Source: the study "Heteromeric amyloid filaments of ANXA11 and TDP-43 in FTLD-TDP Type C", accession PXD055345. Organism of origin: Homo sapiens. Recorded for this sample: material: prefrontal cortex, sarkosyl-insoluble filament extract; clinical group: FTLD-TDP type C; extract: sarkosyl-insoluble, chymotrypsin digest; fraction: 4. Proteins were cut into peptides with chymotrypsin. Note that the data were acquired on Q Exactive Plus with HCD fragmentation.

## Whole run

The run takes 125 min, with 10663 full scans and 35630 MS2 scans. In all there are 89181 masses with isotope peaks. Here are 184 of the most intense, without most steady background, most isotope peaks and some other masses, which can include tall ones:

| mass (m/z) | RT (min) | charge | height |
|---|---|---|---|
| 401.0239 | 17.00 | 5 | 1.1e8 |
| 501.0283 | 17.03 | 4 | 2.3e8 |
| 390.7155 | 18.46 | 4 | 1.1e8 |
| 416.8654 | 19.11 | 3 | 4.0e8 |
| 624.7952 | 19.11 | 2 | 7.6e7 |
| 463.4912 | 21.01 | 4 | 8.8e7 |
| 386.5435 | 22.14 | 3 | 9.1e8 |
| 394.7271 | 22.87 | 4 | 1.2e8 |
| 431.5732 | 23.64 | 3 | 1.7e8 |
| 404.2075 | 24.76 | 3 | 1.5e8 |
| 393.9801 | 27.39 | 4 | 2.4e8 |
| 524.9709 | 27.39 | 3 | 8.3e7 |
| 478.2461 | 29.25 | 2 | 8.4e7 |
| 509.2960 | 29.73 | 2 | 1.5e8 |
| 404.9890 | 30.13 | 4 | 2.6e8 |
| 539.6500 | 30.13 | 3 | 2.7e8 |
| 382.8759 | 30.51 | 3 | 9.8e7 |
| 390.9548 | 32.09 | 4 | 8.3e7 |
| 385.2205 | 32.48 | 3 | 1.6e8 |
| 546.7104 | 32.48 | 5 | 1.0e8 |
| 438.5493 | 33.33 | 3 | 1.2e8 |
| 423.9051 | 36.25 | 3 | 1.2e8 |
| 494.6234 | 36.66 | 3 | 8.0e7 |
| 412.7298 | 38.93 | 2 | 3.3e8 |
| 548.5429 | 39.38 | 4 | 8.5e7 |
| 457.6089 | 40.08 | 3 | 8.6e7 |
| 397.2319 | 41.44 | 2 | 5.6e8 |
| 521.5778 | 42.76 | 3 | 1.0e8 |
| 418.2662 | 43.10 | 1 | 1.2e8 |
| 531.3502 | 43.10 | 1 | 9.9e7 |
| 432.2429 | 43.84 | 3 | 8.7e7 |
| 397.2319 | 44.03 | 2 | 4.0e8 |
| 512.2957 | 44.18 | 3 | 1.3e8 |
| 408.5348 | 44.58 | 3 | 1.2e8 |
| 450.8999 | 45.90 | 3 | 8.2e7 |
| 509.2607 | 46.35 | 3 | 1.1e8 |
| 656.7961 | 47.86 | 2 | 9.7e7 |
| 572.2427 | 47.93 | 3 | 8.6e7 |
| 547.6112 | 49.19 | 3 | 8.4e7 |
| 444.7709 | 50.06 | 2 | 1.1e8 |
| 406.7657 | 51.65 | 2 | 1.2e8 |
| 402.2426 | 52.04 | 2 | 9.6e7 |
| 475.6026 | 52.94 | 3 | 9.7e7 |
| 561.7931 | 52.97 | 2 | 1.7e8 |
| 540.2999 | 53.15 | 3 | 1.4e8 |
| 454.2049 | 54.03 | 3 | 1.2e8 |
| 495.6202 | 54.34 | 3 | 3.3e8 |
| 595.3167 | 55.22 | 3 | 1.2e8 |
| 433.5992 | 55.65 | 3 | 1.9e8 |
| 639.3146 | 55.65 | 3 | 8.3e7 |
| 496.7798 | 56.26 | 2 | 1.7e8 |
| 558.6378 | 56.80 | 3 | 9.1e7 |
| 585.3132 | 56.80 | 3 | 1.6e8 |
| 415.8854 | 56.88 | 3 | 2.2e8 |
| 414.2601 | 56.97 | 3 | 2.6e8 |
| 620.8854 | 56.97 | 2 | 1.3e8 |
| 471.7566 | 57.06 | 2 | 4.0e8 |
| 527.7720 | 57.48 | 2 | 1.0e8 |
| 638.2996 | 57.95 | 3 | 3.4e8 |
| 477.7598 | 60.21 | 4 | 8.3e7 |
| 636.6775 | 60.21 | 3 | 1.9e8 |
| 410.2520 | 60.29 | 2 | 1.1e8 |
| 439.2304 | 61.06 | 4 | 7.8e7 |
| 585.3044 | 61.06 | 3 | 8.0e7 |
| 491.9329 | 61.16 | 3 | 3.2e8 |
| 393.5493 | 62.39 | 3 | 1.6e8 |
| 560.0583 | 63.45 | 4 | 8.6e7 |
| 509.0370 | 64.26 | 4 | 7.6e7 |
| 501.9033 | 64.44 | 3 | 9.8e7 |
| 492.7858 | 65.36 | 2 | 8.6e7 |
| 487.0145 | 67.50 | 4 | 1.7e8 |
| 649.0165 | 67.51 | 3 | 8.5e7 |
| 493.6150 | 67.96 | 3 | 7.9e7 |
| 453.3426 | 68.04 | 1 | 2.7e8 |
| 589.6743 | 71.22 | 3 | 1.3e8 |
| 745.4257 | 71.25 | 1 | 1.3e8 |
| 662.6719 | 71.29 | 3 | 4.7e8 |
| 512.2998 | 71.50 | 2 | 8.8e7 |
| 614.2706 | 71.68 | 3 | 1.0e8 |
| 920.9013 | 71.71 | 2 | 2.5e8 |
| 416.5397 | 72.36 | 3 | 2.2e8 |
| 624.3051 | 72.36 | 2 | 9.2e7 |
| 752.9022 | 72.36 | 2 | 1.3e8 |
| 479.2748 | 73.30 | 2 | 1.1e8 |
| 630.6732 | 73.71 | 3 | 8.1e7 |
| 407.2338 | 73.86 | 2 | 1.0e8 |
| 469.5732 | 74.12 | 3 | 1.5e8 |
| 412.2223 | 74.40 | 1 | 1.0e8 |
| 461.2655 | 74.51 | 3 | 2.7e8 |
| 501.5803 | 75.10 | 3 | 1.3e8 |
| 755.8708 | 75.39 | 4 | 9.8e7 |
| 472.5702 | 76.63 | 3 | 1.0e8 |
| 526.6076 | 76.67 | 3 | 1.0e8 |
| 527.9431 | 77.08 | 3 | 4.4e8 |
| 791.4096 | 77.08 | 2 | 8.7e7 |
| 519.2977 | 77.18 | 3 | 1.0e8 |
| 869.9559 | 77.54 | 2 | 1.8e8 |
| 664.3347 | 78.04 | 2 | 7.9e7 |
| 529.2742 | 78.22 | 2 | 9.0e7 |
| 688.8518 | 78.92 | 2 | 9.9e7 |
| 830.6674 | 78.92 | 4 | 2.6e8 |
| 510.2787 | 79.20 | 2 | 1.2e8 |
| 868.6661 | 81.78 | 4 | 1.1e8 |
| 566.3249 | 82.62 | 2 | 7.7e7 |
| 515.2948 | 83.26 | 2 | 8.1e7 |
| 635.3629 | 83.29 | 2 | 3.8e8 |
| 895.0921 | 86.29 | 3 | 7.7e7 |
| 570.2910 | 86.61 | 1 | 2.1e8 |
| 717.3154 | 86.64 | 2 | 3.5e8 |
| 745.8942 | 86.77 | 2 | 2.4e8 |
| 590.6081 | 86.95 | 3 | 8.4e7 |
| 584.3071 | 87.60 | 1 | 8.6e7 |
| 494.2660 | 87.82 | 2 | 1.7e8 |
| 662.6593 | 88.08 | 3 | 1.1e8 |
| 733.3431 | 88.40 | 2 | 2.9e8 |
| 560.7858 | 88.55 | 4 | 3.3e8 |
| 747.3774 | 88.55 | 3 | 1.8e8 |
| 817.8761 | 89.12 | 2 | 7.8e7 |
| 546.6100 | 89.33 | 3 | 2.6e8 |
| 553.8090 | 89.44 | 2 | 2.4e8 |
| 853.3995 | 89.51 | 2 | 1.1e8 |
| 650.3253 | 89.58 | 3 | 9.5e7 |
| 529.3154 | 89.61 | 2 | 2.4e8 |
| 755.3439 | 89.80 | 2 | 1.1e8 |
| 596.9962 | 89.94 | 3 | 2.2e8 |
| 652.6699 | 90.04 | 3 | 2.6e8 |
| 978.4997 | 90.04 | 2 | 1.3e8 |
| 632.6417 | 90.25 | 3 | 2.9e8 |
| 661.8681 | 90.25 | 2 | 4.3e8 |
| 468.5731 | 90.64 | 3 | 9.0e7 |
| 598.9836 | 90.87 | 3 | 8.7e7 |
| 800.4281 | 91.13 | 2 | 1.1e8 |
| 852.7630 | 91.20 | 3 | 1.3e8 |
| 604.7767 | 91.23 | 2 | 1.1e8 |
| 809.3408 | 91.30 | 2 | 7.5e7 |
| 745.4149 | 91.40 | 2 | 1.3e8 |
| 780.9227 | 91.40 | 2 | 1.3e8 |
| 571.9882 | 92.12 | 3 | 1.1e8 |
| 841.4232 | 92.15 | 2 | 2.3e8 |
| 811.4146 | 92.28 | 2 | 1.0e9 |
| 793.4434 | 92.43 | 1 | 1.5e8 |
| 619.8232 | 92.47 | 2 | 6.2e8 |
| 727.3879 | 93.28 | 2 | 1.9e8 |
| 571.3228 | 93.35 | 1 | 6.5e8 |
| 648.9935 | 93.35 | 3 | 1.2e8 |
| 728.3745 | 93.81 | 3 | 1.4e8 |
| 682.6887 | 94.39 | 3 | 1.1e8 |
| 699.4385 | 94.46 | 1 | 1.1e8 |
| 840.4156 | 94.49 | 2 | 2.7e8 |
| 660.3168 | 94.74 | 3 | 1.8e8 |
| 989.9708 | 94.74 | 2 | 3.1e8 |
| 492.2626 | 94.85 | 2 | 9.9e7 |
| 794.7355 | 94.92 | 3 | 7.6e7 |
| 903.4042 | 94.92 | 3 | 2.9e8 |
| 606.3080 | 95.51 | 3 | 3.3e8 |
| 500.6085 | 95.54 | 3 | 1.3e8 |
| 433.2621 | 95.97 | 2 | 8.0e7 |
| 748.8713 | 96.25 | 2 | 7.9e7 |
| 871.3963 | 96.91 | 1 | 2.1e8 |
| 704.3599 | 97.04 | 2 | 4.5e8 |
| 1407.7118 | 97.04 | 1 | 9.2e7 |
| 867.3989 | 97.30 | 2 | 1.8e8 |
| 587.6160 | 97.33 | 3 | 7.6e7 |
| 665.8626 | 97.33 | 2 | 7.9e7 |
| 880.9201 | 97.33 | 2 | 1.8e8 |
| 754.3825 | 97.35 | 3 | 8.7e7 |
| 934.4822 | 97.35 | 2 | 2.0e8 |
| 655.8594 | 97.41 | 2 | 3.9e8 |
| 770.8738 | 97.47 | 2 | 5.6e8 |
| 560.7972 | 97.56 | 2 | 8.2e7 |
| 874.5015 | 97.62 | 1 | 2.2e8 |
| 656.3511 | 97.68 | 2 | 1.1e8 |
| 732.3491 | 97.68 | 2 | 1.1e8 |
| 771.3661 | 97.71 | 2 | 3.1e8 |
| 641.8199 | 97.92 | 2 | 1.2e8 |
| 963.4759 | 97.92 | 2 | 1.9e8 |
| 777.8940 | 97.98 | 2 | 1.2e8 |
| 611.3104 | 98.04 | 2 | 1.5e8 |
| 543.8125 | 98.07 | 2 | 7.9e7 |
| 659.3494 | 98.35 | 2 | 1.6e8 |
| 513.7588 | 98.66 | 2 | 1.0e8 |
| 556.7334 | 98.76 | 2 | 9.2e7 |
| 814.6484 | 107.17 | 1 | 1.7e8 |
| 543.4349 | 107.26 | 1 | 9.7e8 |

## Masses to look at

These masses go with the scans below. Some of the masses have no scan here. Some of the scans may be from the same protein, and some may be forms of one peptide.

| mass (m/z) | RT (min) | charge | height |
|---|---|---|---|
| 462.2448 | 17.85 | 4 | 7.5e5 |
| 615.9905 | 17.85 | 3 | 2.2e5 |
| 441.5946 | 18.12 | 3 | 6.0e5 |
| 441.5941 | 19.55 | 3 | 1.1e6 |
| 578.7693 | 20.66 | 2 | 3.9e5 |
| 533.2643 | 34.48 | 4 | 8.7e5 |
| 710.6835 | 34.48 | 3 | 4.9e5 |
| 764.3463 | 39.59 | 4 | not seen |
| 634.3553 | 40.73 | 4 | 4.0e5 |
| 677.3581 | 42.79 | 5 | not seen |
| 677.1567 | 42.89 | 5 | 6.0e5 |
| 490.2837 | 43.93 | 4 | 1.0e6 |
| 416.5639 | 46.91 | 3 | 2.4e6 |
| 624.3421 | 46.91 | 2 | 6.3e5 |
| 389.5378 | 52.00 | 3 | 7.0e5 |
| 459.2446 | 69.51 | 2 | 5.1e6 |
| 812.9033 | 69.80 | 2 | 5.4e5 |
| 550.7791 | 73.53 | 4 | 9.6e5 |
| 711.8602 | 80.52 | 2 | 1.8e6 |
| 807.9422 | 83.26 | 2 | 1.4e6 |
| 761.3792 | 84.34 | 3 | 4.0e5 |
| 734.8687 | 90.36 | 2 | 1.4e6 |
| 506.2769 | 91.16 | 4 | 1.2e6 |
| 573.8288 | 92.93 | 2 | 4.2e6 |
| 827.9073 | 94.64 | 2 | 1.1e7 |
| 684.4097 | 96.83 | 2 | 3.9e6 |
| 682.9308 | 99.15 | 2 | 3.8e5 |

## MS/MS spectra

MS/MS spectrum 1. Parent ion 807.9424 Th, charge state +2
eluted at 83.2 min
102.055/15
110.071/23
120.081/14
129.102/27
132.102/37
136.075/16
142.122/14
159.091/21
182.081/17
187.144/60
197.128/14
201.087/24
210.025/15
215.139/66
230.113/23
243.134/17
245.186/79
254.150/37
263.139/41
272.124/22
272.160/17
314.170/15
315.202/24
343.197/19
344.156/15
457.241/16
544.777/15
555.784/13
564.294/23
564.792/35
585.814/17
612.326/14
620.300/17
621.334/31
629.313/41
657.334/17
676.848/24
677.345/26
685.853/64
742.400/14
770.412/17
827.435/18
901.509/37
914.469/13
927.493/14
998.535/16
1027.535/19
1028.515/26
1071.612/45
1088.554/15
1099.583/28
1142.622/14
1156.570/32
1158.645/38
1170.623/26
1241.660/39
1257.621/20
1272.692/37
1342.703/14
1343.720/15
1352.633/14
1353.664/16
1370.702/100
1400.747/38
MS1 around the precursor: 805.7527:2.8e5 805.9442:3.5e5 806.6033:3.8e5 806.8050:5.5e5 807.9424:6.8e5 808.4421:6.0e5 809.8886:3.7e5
What each peak is:
y1 +L 132.10
y2 +L 245.19
y9 901.51
y11 +GL 1071.61
y12 +S 1158.65
y13 +N 1272.69
y14 +A 1343.72
y15 +G 1400.75
b2 +IT 215.14
b3 +G 272.16
b4 +A 343.20
b5 +N 457.24
b10 927.49
b11 +A 998.54
b12 +T 1099.58
b13 +A 1170.62
b13++ 585.81
b14 +A 1241.66
b14++ 621.33
b15 +E 1370.70
b15++ 685.85
b16++ +L 742.40
b2-H2O 197.13
b3-H2O 254.15
b14-H2O++ 612.33
b15-NH3 1353.66
b15-H2O++ 676.85
b15-NH3++ 677.35
a2 187.14
a4 315.20
a13 1142.62
a15 1342.70
int(AE) 201.09
int(TGA) 230.11
int(EL) 243.13
int(AAE) 272.12
int(AEL) 314.17
int(TGAN) 344.16
imm E 102.06
Sequence: ITGANSGLGRATAAELL
Assignment confidence: near certain
From: Retinol dehydrogenase 14 (RDH14, Q9HBH5)

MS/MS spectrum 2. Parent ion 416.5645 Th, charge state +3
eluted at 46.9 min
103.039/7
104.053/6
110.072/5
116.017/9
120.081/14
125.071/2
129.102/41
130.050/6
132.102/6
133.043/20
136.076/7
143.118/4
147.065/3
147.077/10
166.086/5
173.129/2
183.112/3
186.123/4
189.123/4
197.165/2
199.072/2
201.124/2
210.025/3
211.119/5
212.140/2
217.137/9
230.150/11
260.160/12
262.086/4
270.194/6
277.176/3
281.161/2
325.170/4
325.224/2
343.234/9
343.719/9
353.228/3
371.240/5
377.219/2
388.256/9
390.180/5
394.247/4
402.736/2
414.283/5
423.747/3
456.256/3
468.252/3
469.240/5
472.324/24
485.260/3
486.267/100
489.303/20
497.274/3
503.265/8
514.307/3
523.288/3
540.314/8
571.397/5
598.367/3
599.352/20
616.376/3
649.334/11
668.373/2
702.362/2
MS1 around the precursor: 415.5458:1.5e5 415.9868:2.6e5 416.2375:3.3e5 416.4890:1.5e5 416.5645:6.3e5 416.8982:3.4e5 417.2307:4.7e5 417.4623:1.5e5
What each peak is:
y1 +Q 147.08
y2 +I 260.16
y3 +K 388.26
y4 +T 489.30
y5 +C[Carbamidomethyl] 649.33
y5++ 325.17
b2 +RL 270.19
b3 +T 371.24
b3++ 186.12
b4 +D 486.27
b5 +L 599.35
y1-NH3 130.05
b3-H2O 353.23
b4-H2O 468.25
b4-NH3 469.24
int(TK-H2O) 212.14
int(TK) 230.15
int(C[Carbamidomethyl]T) 262.09
int(TKI-H2O) 325.22
int(TKI) 343.23
int(C[Carbamidomethyl]TK) 390.18
int(LC[Carbamidomethyl]TK) 503.27
imm C(cam) 133.04
Sequence: RLTDLC[Carbamidomethyl]TKIQ
Assignment confidence: near certain
From: LETM1 domain-containing protein 1 (LETMD1, Q6P1Q0)

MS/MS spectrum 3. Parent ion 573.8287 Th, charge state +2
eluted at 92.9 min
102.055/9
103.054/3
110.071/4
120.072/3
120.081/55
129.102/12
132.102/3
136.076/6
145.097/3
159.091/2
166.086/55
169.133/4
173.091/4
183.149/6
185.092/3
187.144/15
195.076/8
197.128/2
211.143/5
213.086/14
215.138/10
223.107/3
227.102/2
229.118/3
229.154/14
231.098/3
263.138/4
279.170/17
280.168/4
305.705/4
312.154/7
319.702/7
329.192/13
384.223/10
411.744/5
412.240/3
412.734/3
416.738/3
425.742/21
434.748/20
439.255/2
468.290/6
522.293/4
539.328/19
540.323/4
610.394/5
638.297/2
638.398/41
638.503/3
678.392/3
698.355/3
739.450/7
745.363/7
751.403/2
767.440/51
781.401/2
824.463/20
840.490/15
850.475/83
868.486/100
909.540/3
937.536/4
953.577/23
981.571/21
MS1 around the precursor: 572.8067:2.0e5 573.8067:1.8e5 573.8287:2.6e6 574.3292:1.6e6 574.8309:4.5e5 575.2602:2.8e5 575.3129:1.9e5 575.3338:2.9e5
What each peak is:
y1 +F 166.09
y2 +I 279.17
b2 +TA 173.09
b3 +R 329.19
b5 +PL 539.33
b6 +V 638.40
b6++ 319.70
b7 +E 767.44
b7++ 384.22
b8 +T 868.49
b8++ 434.75
b9 +I 981.57
b8-H2O 850.48
b8-H2O++ 425.74
a2 145.10
a7 739.45
a8 840.49
a9 953.58
int(PL-CO) 183.15
int(TI-CO) 187.14
int(TI-H2O) 197.13
int(PL) 211.14
int(ET-H2O) 213.09
int(TI) 215.14
int(VE) 229.12
int(ET) 231.10
int(PLVE) 439.26
imm E 102.06
imm F 120.08
Sequence: TARPLVETIF
Assignment confidence: near certain
From: Kinesin-like protein KIF2A (KIF2A, O00139)

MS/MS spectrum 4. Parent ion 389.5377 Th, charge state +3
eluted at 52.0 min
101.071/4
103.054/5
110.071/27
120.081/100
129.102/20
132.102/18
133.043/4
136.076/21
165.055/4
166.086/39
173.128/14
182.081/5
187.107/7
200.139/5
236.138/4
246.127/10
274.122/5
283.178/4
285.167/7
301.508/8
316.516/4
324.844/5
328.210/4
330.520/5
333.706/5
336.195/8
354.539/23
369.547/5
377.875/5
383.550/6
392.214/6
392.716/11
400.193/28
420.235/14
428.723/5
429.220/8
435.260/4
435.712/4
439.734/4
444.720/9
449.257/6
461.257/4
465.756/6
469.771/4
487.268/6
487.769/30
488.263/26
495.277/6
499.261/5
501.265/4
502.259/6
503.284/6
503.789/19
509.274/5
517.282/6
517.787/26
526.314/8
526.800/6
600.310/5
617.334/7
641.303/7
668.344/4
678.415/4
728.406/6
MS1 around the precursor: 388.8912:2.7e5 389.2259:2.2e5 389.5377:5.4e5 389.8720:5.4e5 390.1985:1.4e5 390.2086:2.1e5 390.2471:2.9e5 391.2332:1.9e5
What each peak is:
y1 +F 166.09
y5 668.34
b2 +RQ 285.17
b3 +D 400.19
b4 +V 499.26
b5 +T 600.31
b6 +K 728.41
b7++ +C[Carbamidomethyl] 444.72
b8++ +L 501.27
b7-H2O++ 435.71
imm Q 101.07
imm F 120.08
imm C(cam) 133.04
Sequence: RQDVTKC[Carbamidomethyl]LF
Assignment confidence: near certain
From: LETM1 domain-containing protein 1 (LETMD1, Q6P1Q0)

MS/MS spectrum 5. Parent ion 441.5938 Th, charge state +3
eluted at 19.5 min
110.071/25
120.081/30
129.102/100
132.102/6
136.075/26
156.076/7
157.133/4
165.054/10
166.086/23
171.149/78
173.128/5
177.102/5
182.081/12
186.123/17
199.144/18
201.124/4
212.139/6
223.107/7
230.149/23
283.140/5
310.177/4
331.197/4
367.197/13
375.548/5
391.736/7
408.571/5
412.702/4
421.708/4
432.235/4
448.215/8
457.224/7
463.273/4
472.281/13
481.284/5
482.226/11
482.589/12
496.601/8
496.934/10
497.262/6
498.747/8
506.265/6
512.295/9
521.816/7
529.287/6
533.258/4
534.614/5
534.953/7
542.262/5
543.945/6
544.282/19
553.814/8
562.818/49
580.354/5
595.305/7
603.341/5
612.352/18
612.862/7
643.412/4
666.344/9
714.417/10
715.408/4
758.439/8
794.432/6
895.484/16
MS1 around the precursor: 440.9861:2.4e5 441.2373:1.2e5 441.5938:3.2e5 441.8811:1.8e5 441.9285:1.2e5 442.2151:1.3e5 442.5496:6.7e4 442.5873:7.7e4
What each peak is:
y1 +Y 182.08
y2 +K 310.18
y3 +G 367.20
y4 +N[Deamidated] 482.23
y5 +I 595.31
y6 +A 666.34
y7 +K 794.43
y8 +T 895.48
y9++ +K 512.30
y10++ +T 562.82
y10+++ 375.55
y11++ +V 612.35
y11+++ 408.57
b2 +VV 199.14
y10-H2O++ 553.81
y11-H2O++ 603.34
a2 171.15
int(TKT) 331.20
imm Y 136.08
Sequence: VVTKTKAIN[Deamidated]GKY
Assignment confidence: near certain
From: LETM1 domain-containing protein 1 (LETMD1, Q6P1Q0)

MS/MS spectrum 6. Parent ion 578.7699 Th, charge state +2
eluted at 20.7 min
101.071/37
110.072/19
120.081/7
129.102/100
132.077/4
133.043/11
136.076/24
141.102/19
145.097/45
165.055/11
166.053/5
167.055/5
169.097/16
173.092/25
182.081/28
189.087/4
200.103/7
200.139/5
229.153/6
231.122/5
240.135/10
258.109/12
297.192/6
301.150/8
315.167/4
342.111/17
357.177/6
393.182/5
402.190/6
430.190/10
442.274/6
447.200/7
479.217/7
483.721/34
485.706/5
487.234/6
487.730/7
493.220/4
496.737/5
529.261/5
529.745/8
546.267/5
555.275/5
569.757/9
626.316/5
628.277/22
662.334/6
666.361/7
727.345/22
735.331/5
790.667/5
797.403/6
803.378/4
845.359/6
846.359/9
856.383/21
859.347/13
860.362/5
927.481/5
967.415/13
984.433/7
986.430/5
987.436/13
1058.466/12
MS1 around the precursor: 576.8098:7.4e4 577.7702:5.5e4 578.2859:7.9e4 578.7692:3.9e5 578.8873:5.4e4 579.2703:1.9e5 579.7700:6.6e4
What each peak is:
y1 +Y 182.08
y2 +C[Carbamidomethyl] 342.11
y5 +KSA 628.28
y6 +V 727.35
y7 +E 856.38
y8 +Q 984.43
b2 +TA 173.09
b3 +Q 301.15
b4 +E 430.19
b5 +V 529.26
y8-NH3 967.42
y8-H2O++ 483.72
b8-H2O 797.40
a2 145.10
p-H2O++ 569.76
int(QEV) 357.18
int(KSAC[Carbamidomethyl]) 447.20
imm Q 101.07
imm C(cam) 133.04
imm Y 136.08
Sequence: TAQEVKSAC[Carbamidomethyl]Y
Assignment confidence: near certain
From: LETM1 domain-containing protein 1 (LETMD1, Q6P1Q0)

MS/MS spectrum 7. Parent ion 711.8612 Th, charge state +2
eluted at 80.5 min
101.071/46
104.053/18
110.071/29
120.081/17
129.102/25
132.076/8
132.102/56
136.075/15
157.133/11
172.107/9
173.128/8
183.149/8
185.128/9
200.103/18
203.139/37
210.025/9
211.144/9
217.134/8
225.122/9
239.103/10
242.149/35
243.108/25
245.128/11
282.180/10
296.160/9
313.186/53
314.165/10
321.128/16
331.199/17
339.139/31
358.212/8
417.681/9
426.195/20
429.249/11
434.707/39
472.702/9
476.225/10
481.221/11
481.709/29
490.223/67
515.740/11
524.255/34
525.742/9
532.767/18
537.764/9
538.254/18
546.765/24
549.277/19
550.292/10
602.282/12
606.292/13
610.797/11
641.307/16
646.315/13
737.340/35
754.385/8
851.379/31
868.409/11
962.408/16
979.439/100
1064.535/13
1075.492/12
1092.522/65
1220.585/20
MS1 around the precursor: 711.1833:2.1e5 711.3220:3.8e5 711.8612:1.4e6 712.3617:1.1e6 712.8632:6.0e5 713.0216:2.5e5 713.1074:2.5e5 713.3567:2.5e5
What each peak is:
y1 +L 132.10
y2 +A 203.14
y3 +Q 331.20
b3 +SNH 339.14
b5 +PL 549.28
b6 +G 606.29
b7 +M 737.34
b8 +N 851.38
b8++ 426.20
b9 +Q 979.44
b9++ 490.22
b10 +L 1092.52
b10++ 546.77
b11 +Q 1220.59
b11++ 610.80
b12++ +A 646.32
y2-H2O 185.13
y3-H2O 313.19
y3-NH3 314.17
b3-H2O 321.13
b8-NH3++ 417.68
b9-NH3 962.41
b9-H2O++ 481.22
b9-NH3++ 481.71
b10-NH3 1075.49
b10-H2O++ 537.76
b10-NH3++ 538.25
b11-NH3++ 602.28
a10 1064.54
int(QA-CO) 172.11
int(PL-CO) 183.15
int(QA) 200.10
int(PL) 211.14
int(QL) 242.15
int(NQ) 243.11
int(PLGMNQ) 641.31
imm Q 101.07
imm M 104.05
imm H 110.07
Sequence: SNHPLGMNQLQAL
Assignment confidence: near certain
From: LETM1 domain-containing protein 1 (LETMD1, Q6P1Q0)

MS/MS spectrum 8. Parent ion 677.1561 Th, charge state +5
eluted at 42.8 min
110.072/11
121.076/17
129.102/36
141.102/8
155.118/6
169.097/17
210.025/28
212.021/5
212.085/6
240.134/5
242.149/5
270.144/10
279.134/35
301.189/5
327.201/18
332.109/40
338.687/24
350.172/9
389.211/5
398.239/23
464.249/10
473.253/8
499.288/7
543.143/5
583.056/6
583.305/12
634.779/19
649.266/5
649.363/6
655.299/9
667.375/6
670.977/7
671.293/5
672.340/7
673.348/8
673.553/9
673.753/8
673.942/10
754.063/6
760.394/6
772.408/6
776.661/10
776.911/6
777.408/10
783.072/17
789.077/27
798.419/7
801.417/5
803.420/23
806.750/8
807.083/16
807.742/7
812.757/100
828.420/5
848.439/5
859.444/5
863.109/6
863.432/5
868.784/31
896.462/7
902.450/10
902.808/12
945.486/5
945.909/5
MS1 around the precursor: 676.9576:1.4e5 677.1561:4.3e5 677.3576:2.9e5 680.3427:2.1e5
What each peak is:
y2 +PY 279.13
y3 +A 350.17
y6++ +PTK 338.69
y7 +T 777.41
y7++ 389.21
y8 +A 848.44
y9 +P 945.49
y9++ 473.25
b22+++ 789.08
b23+++ +A 812.76
b25+++ +PA 868.78
y7-NH3 760.39
y9-H2O++ 464.25
b2-NH3 240.13
p-H2O^5 673.35
p-NH3^5 673.55
int(PAT) 270.14
int(PTK) 327.20
int(PTKA) 398.24
p-NH3^5 isotope 673.75
Sequence: KQEQKGQPRTVSPSTIRDGPSSAPATPTKAPY as its M+1 isotope
Assignment confidence: toss-up
Runners-up: KQEQ[Deamidated]KGQPRTVSPSTIRDGPSSAPATPTKAPY [long shot]; KQEQKGQ[Deamidated]PRTVSPSTIRDGPSSAPATPTKAPY [long shot]
The extra dalton could be deamidation or an isotope peak.
From: Deubiquitinating protein VCPIP1 (VCPIP1, Q96JH7), if the peptide is right

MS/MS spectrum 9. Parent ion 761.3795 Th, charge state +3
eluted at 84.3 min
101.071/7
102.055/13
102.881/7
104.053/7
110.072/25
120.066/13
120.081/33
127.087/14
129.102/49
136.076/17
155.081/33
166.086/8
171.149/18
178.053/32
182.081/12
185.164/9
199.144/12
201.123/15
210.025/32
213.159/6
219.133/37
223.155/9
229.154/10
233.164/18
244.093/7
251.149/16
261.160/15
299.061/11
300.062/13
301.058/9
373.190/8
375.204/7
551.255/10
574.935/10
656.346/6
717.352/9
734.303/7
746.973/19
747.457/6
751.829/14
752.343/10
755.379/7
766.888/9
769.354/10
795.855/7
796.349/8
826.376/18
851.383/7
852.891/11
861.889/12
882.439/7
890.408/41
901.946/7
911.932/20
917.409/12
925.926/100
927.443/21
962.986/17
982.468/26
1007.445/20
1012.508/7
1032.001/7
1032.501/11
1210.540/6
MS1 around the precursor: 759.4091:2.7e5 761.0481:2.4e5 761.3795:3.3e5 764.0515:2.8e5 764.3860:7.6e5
What each peak is: none made
Sequence: unidentified

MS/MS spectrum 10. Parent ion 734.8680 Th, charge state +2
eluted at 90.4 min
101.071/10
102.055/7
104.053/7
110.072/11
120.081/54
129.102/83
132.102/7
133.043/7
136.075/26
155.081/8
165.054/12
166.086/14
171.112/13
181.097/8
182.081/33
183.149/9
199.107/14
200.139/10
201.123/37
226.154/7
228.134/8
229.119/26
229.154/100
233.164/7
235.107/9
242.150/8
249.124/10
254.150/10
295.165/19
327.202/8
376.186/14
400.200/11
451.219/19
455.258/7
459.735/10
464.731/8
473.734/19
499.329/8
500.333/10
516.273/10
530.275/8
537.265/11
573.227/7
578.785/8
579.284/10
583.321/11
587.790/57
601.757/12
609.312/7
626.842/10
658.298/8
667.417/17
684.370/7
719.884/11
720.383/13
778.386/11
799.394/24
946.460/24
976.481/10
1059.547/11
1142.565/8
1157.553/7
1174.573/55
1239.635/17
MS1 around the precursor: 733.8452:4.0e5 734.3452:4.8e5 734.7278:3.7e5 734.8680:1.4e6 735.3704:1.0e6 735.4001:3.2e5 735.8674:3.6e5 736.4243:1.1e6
What each peak is:
y1 +Y 182.08
y2 +I 295.17
b2 +TP 199.11
b3 +K 327.20
b4 +Q 455.26
b5 +Q 583.32
b6 +T 684.37
b7 +D 799.39
b7++ 400.20
b8 +F 946.46
b8++ 473.73
b9 +L 1059.55
b9++ 530.28
b10 +D 1174.57
b10++ 587.79
b2-H2O 181.10
b8-H2O++ 464.73
b10-NH3 1157.55
b10-H2O++ 578.79
a2 171.11
int(LD-CO) 201.12
int(PK) 226.15
int(LD) 229.12
int(DFL) 376.19
imm Q 101.07
imm F 120.08
imm Y 136.08
b10-H2O++ isotope 579.28
Sequence: TPKQQTDFLDIY
Assignment confidence: near certain
From: LETM1 domain-containing protein 1 (LETMD1, Q6P1Q0)

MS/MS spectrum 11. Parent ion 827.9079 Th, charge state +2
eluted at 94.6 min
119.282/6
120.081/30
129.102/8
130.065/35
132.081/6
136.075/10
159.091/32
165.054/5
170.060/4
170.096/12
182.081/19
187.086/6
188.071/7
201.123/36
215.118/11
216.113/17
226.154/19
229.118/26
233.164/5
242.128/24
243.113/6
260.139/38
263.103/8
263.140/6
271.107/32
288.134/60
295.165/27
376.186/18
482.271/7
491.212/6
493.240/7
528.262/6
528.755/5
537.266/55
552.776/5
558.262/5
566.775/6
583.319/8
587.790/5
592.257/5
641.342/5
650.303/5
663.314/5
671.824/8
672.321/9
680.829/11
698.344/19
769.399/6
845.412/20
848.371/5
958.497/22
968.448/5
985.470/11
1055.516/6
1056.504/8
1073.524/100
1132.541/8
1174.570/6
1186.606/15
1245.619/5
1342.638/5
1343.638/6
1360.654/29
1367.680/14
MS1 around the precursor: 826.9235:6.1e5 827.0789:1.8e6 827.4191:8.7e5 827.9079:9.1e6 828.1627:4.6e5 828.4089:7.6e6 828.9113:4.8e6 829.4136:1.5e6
Relative to scan 10, this peptide measures about 186.08 Da heavier. Recurring here: scan 10's y1 and y2. Shifted by that mass, divided by the ion's charge: scan 10's b4 to 641.34 (b5 here), b5 to 769.40 (b6 here), b7 to 985.47 (b8 here), b7++ to 493.24 (b8++ here), b8 to 1132.54 (b9 here).
What each peak is:
y1 +Y 182.08
y2 +I 295.17
y11 1367.68
b2 +WT 288.13
b5 +PKQ 641.34
b6 +Q 769.40
b8 +TD 985.47
b8++ 493.24
b9 +F 1132.54
b9++ 566.78
b10 +L 1245.62
b11 +D 1360.65
b11++ 680.83
b8-NH3 968.45
b9-NH3++ 558.26
b11-H2O 1342.64
b11-NH3 1343.64
b11-H2O++ 671.82
b11-NH3++ 672.32
a2 260.14
int(DFL) 376.19
int(PKQQ) 482.27
int(DFLD) 491.21
int(PKQQT) 583.32
int(PKQQTD) 698.34
imm F 120.08
imm Y 136.08
imm W 159.09
Sequence: WTPKQQTDFLDIY
Assignment confidence: near certain
From: LETM1 domain-containing protein 1 (LETMD1, Q6P1Q0)

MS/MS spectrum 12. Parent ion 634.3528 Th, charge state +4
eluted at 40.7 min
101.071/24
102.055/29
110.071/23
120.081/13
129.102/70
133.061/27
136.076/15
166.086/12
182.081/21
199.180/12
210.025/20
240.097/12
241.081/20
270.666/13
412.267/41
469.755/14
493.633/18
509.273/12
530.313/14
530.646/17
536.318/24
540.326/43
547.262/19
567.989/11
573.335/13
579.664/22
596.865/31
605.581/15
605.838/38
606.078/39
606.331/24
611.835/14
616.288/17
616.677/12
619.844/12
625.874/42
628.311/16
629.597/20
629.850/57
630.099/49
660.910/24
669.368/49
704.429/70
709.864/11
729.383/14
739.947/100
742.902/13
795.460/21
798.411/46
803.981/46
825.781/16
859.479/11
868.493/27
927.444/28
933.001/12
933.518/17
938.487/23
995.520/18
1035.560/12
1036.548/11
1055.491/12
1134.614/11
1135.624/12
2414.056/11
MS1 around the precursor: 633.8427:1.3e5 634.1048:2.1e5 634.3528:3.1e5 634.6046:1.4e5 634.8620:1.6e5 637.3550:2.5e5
What each peak is:
y10++ 596.87
y11++ +K 660.91
y12++ +S 704.43
y13++ +A 739.95
y13+++ 493.63
y14++ +Q 803.98
y14+++ 536.32
y15++ +E 868.49
b4 412.27
b5 +Q 540.33
b5++ 270.67
b6 +E 669.37
b7 +E 798.41
b8 +E 927.44
b9 +Q 1055.49
y14-NH3++ 795.46
y15-H2O++ 859.48
p-H2O++++ 629.60
p-NH3++++ 629.85
imm Q 101.07
imm E 102.06
p-NH3++++ isotope 630.10
Sequence: RAALQEEEQASKQINPKRPRAL as its M+1 isotope
Assignment confidence: very likely
From: Kinesin-like protein KIF2A (KIF2A, O00139)

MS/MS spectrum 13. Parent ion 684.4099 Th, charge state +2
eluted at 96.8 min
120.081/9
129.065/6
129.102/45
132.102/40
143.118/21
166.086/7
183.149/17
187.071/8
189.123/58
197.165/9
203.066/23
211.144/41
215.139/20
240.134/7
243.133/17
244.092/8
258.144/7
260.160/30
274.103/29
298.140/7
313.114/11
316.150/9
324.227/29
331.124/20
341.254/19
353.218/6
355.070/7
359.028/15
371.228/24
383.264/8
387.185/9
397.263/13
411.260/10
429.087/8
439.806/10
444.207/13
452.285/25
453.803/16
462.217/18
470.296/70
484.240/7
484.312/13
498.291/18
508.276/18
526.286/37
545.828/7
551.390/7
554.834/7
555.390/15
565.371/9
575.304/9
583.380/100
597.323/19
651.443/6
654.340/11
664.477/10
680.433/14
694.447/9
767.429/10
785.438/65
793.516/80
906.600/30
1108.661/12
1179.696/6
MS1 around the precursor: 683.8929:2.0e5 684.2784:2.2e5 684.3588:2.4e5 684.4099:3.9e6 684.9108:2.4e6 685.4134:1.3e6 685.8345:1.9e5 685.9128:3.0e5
What each peak is:
y1 +L 132.10
y2 +G 189.12
y3 +A 260.16
y5 +SD 462.22
y6 +I 575.30
y8 +PL 785.44
b2 +LE 243.13
b3 +K 371.23
b4 +V 470.30
b5 +I 583.38
b6 +P 680.43
b7 +L 793.52
b7++ 397.26
b8 +I 906.60
b8++ 453.80
b10 +SD 1108.66
b10++ 554.83
b11 +A 1179.70
y5-H2O 444.21
y8-H2O 767.43
b3-H2O 353.22
b4-H2O 452.29
b5-H2O 565.37
b10-H2O++ 545.83
a2 215.14
a5 555.39
int(AG) 129.07
int(IP-CO) 183.15
int(DA) 187.07
int(SD) 203.07
int(IP) 211.14
int(EK-H2O) 240.13
int(DAG) 244.09
int(EK) 258.14
int(SDA) 274.10
int(ISD-H2O) 298.14
int(ISD) 316.15
int(IPL) 324.23
int(SDAG) 331.12
int(KVI) 341.25
int(ISDA) 387.19
int(PLIS) 411.26
int(PLISD) 526.29
int(PLISDA) 597.32
Sequence: LEKVIPLISDAGL
Assignment confidence: near certain
From: LETM1 domain-containing protein 1 (LETMD1, Q6P1Q0)

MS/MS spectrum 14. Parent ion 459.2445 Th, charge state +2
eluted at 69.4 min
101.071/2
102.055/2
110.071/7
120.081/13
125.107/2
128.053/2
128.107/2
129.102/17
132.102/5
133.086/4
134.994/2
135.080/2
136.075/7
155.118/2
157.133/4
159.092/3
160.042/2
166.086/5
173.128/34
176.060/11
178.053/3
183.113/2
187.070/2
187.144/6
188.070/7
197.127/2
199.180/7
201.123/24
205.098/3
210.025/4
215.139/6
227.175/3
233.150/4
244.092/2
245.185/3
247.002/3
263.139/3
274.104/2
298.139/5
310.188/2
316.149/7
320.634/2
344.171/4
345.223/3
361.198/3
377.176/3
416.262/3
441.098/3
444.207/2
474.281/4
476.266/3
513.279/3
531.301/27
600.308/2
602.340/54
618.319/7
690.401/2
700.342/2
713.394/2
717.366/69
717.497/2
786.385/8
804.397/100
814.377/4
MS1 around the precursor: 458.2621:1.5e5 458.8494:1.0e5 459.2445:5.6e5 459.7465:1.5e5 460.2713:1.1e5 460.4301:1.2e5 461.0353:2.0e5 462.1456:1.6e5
What each peak is:
y1 +W 205.10
y2 +R 361.20
y3 +L 474.28
y4 +G 531.30
y5 +A 602.34
y6 +D 717.37
y7 +S 804.40
b2 +IS 201.12
b3 +D 316.15
b5 +AG 444.21
b7 +LR 713.39
y2-NH3 344.17
y6-NH3 700.34
y7-H2O 786.39
b2-H2O 183.11
b3-H2O 298.14
a2 173.13
int(DA) 187.07
int(DAG) 244.09
int(SDA) 274.10
imm W 159.09
Sequence: ISDAGLRW
Assignment confidence: near certain
From: LETM1 domain-containing protein 1 (LETMD1, Q6P1Q0)

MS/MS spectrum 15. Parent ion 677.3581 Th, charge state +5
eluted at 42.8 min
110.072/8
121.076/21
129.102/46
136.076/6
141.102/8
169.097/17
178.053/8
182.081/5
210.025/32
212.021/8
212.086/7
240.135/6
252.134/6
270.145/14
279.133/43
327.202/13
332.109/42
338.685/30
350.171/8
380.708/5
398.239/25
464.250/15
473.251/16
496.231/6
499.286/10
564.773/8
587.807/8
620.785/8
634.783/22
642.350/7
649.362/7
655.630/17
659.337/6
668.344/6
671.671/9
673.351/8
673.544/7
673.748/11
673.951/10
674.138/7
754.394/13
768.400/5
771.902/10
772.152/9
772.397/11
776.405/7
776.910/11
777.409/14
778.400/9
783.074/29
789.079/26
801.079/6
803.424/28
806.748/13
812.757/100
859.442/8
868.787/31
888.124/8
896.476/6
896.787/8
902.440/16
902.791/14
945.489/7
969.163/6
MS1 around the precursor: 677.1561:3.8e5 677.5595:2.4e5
What each peak is:
y1 +Y 182.08
y2 +P 279.13
y3 +A 350.17
y6++ +PTK 338.69
y7 +T 777.41
y9 +PA 945.49
y9++ 473.25
b5 642.35
b14++ 776.41
b22+++ 789.08
b23+++ +A 812.76
b25+++ +PA 868.79
y6-NH3 659.34
y9-H2O++ 464.25
b2-NH3 240.14
p-H2O^5 673.35
p-NH3^5 673.54
int(PAT-H2O) 252.13
int(PAT) 270.15
int(PTK) 327.20
int(PTKA) 398.24
imm Y 136.08
p-NH3^5 isotope 673.75
p-NH3^5 2nd isotope 673.95
b14++ isotope 776.91
Sequence: KQEQKGQPRTVSPSTIRDGPSSAPATPTKAPY as its M+2 isotope
Assignment confidence: very likely
From: Deubiquitinating protein VCPIP1 (VCPIP1, Q96JH7)

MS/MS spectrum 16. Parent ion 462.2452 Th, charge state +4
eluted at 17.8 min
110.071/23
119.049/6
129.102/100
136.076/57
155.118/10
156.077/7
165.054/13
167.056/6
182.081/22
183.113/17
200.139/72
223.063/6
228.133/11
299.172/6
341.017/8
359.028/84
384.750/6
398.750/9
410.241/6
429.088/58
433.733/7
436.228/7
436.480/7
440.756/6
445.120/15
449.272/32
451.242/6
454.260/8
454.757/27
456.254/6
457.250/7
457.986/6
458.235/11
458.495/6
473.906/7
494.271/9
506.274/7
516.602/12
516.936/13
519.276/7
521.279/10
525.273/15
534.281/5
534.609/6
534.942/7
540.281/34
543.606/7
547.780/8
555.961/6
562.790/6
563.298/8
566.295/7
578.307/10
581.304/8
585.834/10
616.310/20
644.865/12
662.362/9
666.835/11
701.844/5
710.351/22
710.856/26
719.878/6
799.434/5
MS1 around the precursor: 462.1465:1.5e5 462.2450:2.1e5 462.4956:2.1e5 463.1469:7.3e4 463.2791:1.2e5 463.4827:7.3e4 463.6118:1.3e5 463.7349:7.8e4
What each peak is:
y1 +Y 182.08
y8++ 519.28
y9++ +G 547.78
y10++ +H 616.31
y11++ +T 666.84
y12++ +S 710.35
y12+++ 473.91
y13+++ +K 516.60
y14+++ +A 540.28
y15++++ +L 433.73
b2 +NL 228.13
b3 +A 299.17
y12-NH3++ 701.84
b4-NH3 410.24
a2 200.14
p-NH3++++ 457.99
int(HGQL) 436.23
imm H 110.07
imm Y 136.08
p-NH3++++ isotope 458.24
y13+++ isotope 516.94
y12++ isotope 710.86
Sequence: NLAKSTHGQLRTDKNY
Assignment confidence: near certain
From: Deubiquitinating protein VCPIP1 (VCPIP1, Q96JH7)

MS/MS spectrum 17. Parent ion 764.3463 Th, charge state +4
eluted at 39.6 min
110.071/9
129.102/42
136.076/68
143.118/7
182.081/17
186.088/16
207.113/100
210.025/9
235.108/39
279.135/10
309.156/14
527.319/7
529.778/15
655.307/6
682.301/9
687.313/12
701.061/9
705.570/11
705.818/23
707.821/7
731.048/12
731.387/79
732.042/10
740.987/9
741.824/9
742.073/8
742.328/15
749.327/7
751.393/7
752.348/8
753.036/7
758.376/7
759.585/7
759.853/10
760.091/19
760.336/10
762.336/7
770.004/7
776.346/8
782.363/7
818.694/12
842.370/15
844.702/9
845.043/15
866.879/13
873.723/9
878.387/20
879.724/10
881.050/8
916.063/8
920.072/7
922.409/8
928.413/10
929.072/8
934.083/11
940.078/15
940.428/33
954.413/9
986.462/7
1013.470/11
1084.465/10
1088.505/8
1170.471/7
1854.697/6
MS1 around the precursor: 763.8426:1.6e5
What each peak is:
y1 +Y 182.08
y7 842.37
y9 +NQ 1084.47
y13++ 752.35
y16++ +GGD 866.88
y24+++ 844.70
y25+++ +T 878.39
y27+++ +GQ 940.08
b2 +AY 235.11
b11 1088.51
b27+++ 920.07
a2 207.11
p-NH3++++ 759.59
imm H 110.07
imm Y 136.08
y24+++ isotope 845.04
Sequence: AYGQTGSGKTHTMGGDFSGKNQDC[Carbamidomethyl]SKGIY as its M+2 isotope
Assignment confidence: very likely
From: Kinesin-like protein KIF2A (KIF2A, O00139)

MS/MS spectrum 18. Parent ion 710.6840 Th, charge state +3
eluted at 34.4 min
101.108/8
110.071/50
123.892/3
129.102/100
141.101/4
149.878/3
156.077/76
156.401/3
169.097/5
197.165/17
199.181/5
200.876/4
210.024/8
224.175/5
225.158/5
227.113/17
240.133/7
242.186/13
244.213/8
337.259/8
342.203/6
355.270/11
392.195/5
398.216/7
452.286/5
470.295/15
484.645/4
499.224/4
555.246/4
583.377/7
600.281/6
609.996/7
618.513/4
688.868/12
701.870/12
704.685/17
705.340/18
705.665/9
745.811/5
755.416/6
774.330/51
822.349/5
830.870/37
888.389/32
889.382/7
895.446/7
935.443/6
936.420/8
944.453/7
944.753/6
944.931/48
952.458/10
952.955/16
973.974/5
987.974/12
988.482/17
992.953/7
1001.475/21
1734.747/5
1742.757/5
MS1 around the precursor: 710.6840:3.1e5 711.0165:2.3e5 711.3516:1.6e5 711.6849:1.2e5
What each peak is:
y1 +H 156.08
y2 +A 227.11
y5 +SAN 499.22
y6 +T 600.28
y14++ 745.81
y15++ +G 774.33
y16++ +I 830.87
y17++ +D 888.39
y18++ +I 944.93
y19++ +L 1001.48
b2 +KL 242.19
b3 +I 355.27
b4 +D 470.30
b5 +I 583.38
b17++ 895.45
b18++ +N 952.46
b19++ +A 987.97
y16-NH3++ 822.35
y18-NH3++ 936.42
y19-NH3++ 992.95
b2-H2O 224.18
b2-NH3 225.16
b3-H2O 337.26
b4-H2O 452.29
a1 101.11
p-H2O+++ 704.69
int(LID) 342.20
imm H 110.07
b18++ isotope 952.96
b19++ isotope 988.48
Sequence: KLIDIGNSC[Carbamidomethyl]RTSGQTSANAH
Assignment confidence: near certain
From: Kinesin-like protein KIF2A (KIF2A, O00139)

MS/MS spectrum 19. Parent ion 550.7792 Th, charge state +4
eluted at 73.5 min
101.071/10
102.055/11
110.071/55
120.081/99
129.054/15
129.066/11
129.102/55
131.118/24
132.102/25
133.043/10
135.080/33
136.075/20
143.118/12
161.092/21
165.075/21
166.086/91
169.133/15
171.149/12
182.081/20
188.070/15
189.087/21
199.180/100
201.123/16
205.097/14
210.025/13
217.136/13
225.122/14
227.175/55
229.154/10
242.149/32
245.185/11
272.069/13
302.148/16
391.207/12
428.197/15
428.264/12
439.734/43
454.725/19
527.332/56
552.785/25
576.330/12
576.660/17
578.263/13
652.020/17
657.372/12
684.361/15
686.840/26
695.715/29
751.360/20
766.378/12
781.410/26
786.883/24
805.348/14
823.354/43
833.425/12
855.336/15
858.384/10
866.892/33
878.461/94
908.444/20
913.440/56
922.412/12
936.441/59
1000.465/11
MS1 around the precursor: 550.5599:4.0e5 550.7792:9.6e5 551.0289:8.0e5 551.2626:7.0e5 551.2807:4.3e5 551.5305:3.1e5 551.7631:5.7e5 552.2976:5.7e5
What each peak is:
y1 +F 166.09
y6 684.36
y7 +P 781.41
y7++ 391.21
y8 +P 878.46
y8++ 439.73
y12++ 686.84
y13++ +E 751.36
y14++ +A 786.88
y15++ +C[Carbamidomethyl] 866.89
y15+++ 578.26
b2 +II 227.18
y15-NH3++ 858.38
y16-NH3++ 922.41
a2 199.18
int(LQ) 242.15
imm Q 101.07
imm E 102.06
imm H 110.07
imm F 120.08
imm C(cam) 133.04
Sequence: IILQC[Carbamidomethyl]AEDIEHPPPGRAHF
Assignment confidence: near certain
From: Transgelin-3 (TAGLN3, Q9UI15)

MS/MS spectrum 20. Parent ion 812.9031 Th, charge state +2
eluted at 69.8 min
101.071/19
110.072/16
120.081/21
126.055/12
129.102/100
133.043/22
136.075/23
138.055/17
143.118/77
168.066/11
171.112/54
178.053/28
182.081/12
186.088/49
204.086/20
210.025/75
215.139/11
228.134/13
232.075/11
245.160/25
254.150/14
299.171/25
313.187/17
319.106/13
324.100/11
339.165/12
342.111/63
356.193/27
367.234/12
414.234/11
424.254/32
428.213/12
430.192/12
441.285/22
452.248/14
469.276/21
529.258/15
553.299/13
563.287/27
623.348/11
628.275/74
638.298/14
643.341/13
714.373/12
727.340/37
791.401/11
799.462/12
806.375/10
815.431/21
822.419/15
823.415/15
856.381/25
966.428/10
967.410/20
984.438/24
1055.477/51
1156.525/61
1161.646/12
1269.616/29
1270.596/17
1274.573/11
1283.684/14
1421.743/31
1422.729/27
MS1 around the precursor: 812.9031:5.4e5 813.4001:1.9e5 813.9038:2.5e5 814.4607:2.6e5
Compared with scan 6, the neutral mass is about 468.27 Da heavier. The peaks in common include that scan's y1, y2, y5, y6, y7 and y8.
What each peak is:
y1 +Y 182.08
y2 +C[Carbamidomethyl] 342.11
y5 +KSA 628.28
y6 +V 727.34
y7 +E 856.38
y8 +Q 984.44
y9 +A 1055.48
y10 +T 1156.53
y11 +L 1269.62
b2 +GI 171.11
b3 +G 228.13
b4 +Q 356.19
b5 +L 469.28
b13 1283.68
y2-H2O 324.10
y8-H2O 966.43
y8-NH3 967.41
b4-NH3 339.17
b5-NH3 452.25
b6-NH3 553.30
b7-H2O 623.35
a2 143.12
int(GQ) 186.09
int(LT) 215.14
int(AC[Carbamidomethyl]) 232.08
int(IGQ) 299.17
int(SAC[Carbamidomethyl]) 319.11
int(QLTA) 414.23
int(AQEV) 428.21
int(TAQE) 430.19
imm Q 101.07
imm C(cam) 133.04
imm Y 136.08
Sequence: GIGQLTAQEVKSAC[Carbamidomethyl]Y
Assignment confidence: near certain
From: LETM1 domain-containing protein 1 (LETMD1, Q6P1Q0)

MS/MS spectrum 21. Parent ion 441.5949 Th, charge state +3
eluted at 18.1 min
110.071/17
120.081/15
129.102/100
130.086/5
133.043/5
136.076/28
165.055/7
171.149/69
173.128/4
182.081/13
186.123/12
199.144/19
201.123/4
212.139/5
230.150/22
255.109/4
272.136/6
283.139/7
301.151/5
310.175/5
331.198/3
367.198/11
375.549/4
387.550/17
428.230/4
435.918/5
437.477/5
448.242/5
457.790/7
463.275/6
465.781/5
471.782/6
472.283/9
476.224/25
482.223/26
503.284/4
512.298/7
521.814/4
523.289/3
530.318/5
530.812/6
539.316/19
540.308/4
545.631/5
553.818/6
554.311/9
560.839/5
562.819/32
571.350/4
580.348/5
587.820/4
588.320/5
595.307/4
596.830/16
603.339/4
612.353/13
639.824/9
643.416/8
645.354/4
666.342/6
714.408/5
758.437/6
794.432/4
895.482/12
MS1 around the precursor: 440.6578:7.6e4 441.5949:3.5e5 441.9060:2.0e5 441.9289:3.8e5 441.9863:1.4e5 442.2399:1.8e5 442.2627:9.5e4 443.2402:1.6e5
The same precursor as scan 5. Recurring here: scan 5's y5, y6, y7, y8, y9++, y10++, y10+++ and y11++.
What each peak is:
y1 +Y 182.08
y2 +K 310.18
y3 +G 367.20
y4 +N[Deamidated] 482.22
y5 +I 595.31
y6 +A 666.34
y7 +K 794.43
y8 +T 895.48
y8++ 448.24
y9++ +K 512.30
y10++ +T 562.82
y10+++ 375.55
y11++ +V 612.35
b2 +VV 199.14
b11++ 571.35
y9-H2O++ 503.28
y10-H2O++ 553.82
y10-NH3++ 554.31
y11-H2O++ 603.34
a2 171.15
p-NH3+++ 435.92
int(VT-CO) 173.13
int(GK) 186.12
int(VT) 201.12
int(TK-H2O) 212.14
int(TK) 230.15
int(N[Deamidated]GK) 301.15
int(TKT) 331.20
imm Y 136.08
Sequence: VVTKTKAIN[Deamidated]GKY
Assignment confidence: near certain
From: LETM1 domain-containing protein 1 (LETMD1, Q6P1Q0)

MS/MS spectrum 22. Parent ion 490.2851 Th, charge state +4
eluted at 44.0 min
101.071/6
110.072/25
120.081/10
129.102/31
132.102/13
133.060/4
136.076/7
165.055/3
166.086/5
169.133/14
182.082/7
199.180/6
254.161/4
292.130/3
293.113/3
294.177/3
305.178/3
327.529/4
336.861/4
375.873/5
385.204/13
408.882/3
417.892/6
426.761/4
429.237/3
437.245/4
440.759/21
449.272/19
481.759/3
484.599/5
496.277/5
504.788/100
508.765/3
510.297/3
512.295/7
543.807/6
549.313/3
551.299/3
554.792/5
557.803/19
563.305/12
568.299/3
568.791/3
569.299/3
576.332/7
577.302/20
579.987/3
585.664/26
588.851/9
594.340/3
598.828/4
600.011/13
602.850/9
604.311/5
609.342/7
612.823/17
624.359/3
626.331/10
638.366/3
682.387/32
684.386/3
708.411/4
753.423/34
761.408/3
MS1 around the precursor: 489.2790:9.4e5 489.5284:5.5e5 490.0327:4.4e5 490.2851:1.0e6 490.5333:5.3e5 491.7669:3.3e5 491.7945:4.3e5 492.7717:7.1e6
What each peak is: none made
Sequence: no reliable match

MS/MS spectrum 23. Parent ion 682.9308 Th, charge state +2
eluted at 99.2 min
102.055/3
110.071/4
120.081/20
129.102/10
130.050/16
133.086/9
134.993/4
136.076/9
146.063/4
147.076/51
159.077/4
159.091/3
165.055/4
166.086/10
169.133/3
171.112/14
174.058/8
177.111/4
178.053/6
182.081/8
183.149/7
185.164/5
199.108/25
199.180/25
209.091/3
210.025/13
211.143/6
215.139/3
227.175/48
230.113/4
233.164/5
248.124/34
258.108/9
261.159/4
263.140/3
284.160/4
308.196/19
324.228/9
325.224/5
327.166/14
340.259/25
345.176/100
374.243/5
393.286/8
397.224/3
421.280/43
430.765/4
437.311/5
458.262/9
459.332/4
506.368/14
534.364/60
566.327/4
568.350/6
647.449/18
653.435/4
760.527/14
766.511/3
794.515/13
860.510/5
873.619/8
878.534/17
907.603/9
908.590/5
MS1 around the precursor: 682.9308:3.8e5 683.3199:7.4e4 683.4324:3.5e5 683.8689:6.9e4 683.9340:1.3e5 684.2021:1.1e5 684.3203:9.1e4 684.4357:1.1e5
What each peak is:
y1 +Y 182.08
b2 +LL 227.18
b3 +I 340.26
b4 +P 437.31
b5 +P 534.36
b6 +I 647.45
b7 +L 760.53
y2-H2O 263.14
a2 199.18
a5 506.37
int(IPP) 308.20
int(LIP) 324.23
int(LIPP) 421.28
imm Y 136.08
Sequence: LLIPPILNPIVY
Assignment confidence: very likely
From: Olfactory receptor 52M1 (OR52M1, Q8NGK5)

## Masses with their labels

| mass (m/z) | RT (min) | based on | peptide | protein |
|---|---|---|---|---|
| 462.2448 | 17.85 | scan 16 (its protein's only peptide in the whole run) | NLAKSTHGQLRTDKNY | VCPIP1 (rests on one peptide) |
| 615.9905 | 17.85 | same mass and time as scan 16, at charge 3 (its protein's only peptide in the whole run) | NLAKSTHGQLRTDKNY | VCPIP1 (rests on one peptide) |
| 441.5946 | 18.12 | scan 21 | VVTKTKAIN[Deamidated]GKY | LETMD1 |
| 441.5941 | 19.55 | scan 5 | VVTKTKAIN[Deamidated]GKY | LETMD1 |
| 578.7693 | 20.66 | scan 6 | TAQEVKSAC[Carbamidomethyl]Y | LETMD1 |
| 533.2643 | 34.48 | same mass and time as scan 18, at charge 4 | KLIDIGNSC[Carbamidomethyl]RTSGQTSANAH | KIF2A |
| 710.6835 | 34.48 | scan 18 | KLIDIGNSC[Carbamidomethyl]RTSGQTSANAH | KIF2A |
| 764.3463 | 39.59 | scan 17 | AYGQTGSGKTHTMGGDFSGKNQDC[Carbamidomethyl]SKGIY as its M+2 isotope | KIF2A |
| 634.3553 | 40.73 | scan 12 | RAALQEEEQASKQINPKRPRAL as its M+1 isotope | KIF2A |
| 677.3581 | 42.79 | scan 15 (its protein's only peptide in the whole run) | KQEQKGQPRTVSPSTIRDGPSSAPATPTKAPY as its M+2 isotope | VCPIP1 (rests on one peptide) |
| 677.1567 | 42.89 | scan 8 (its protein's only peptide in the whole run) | KQEQKGQPRTVSPSTIRDGPSSAPATPTKAPY as its M+1 isotope (only a guess) | VCPIP1, if the peptide is right (rests on one peptide) |
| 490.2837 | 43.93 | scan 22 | no label | - |
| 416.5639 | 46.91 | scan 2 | RLTDLC[Carbamidomethyl]TKIQ | LETMD1 |
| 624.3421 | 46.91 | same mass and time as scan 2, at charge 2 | RLTDLC[Carbamidomethyl]TKIQ | LETMD1 |
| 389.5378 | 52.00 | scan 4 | RQDVTKC[Carbamidomethyl]LF | LETMD1 |
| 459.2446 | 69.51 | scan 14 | ISDAGLRW | LETMD1 |
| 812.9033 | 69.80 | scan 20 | GIGQLTAQEVKSAC[Carbamidomethyl]Y | LETMD1 |
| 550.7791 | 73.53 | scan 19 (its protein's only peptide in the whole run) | IILQC[Carbamidomethyl]AEDIEHPPPGRAHF | TAGLN3 (rests on one peptide) |
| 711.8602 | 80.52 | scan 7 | SNHPLGMNQLQAL | LETMD1 |
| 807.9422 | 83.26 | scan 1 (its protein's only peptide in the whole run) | ITGANSGLGRATAAELL | RDH14 (rests on one peptide) |
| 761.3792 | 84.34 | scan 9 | no label | - |
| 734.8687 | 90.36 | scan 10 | TPKQQTDFLDIY | LETMD1 |
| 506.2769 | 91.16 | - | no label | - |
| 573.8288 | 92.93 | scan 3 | TARPLVETIF | KIF2A |
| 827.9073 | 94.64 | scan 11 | WTPKQQTDFLDIY | LETMD1 |
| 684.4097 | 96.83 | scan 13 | LEKVIPLISDAGL | LETMD1 |
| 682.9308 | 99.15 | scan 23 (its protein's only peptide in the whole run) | LLIPPILNPIVY | OR52M1 (rests on one peptide) |

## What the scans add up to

- Scans 2, 4, 5, 6, 7, 10, 11, 13, 14, 20 and 21: 10 peptides of LETM1 domain-containing protein 1 (LETMD1, Q6P1Q0). These scans cover residues 60-71, 132-140, 171-183, 198-222, 240-252 and 294-308 of its 360 residues.
- Scans 3, 12, 17 and 18: 4 peptides of Kinesin-like protein KIF2A (KIF2A, O00139). These scans cover residues 293-302, 311-339, 412-431 and 685-706 of its 706 residues.
- Scans 15 and 16: 2 peptides of Deubiquitinating protein VCPIP1 (VCPIP1, Q96JH7). These scans cover residues 493-508 and 736-767 of its 1222 residues. Scan 8 may belong here too.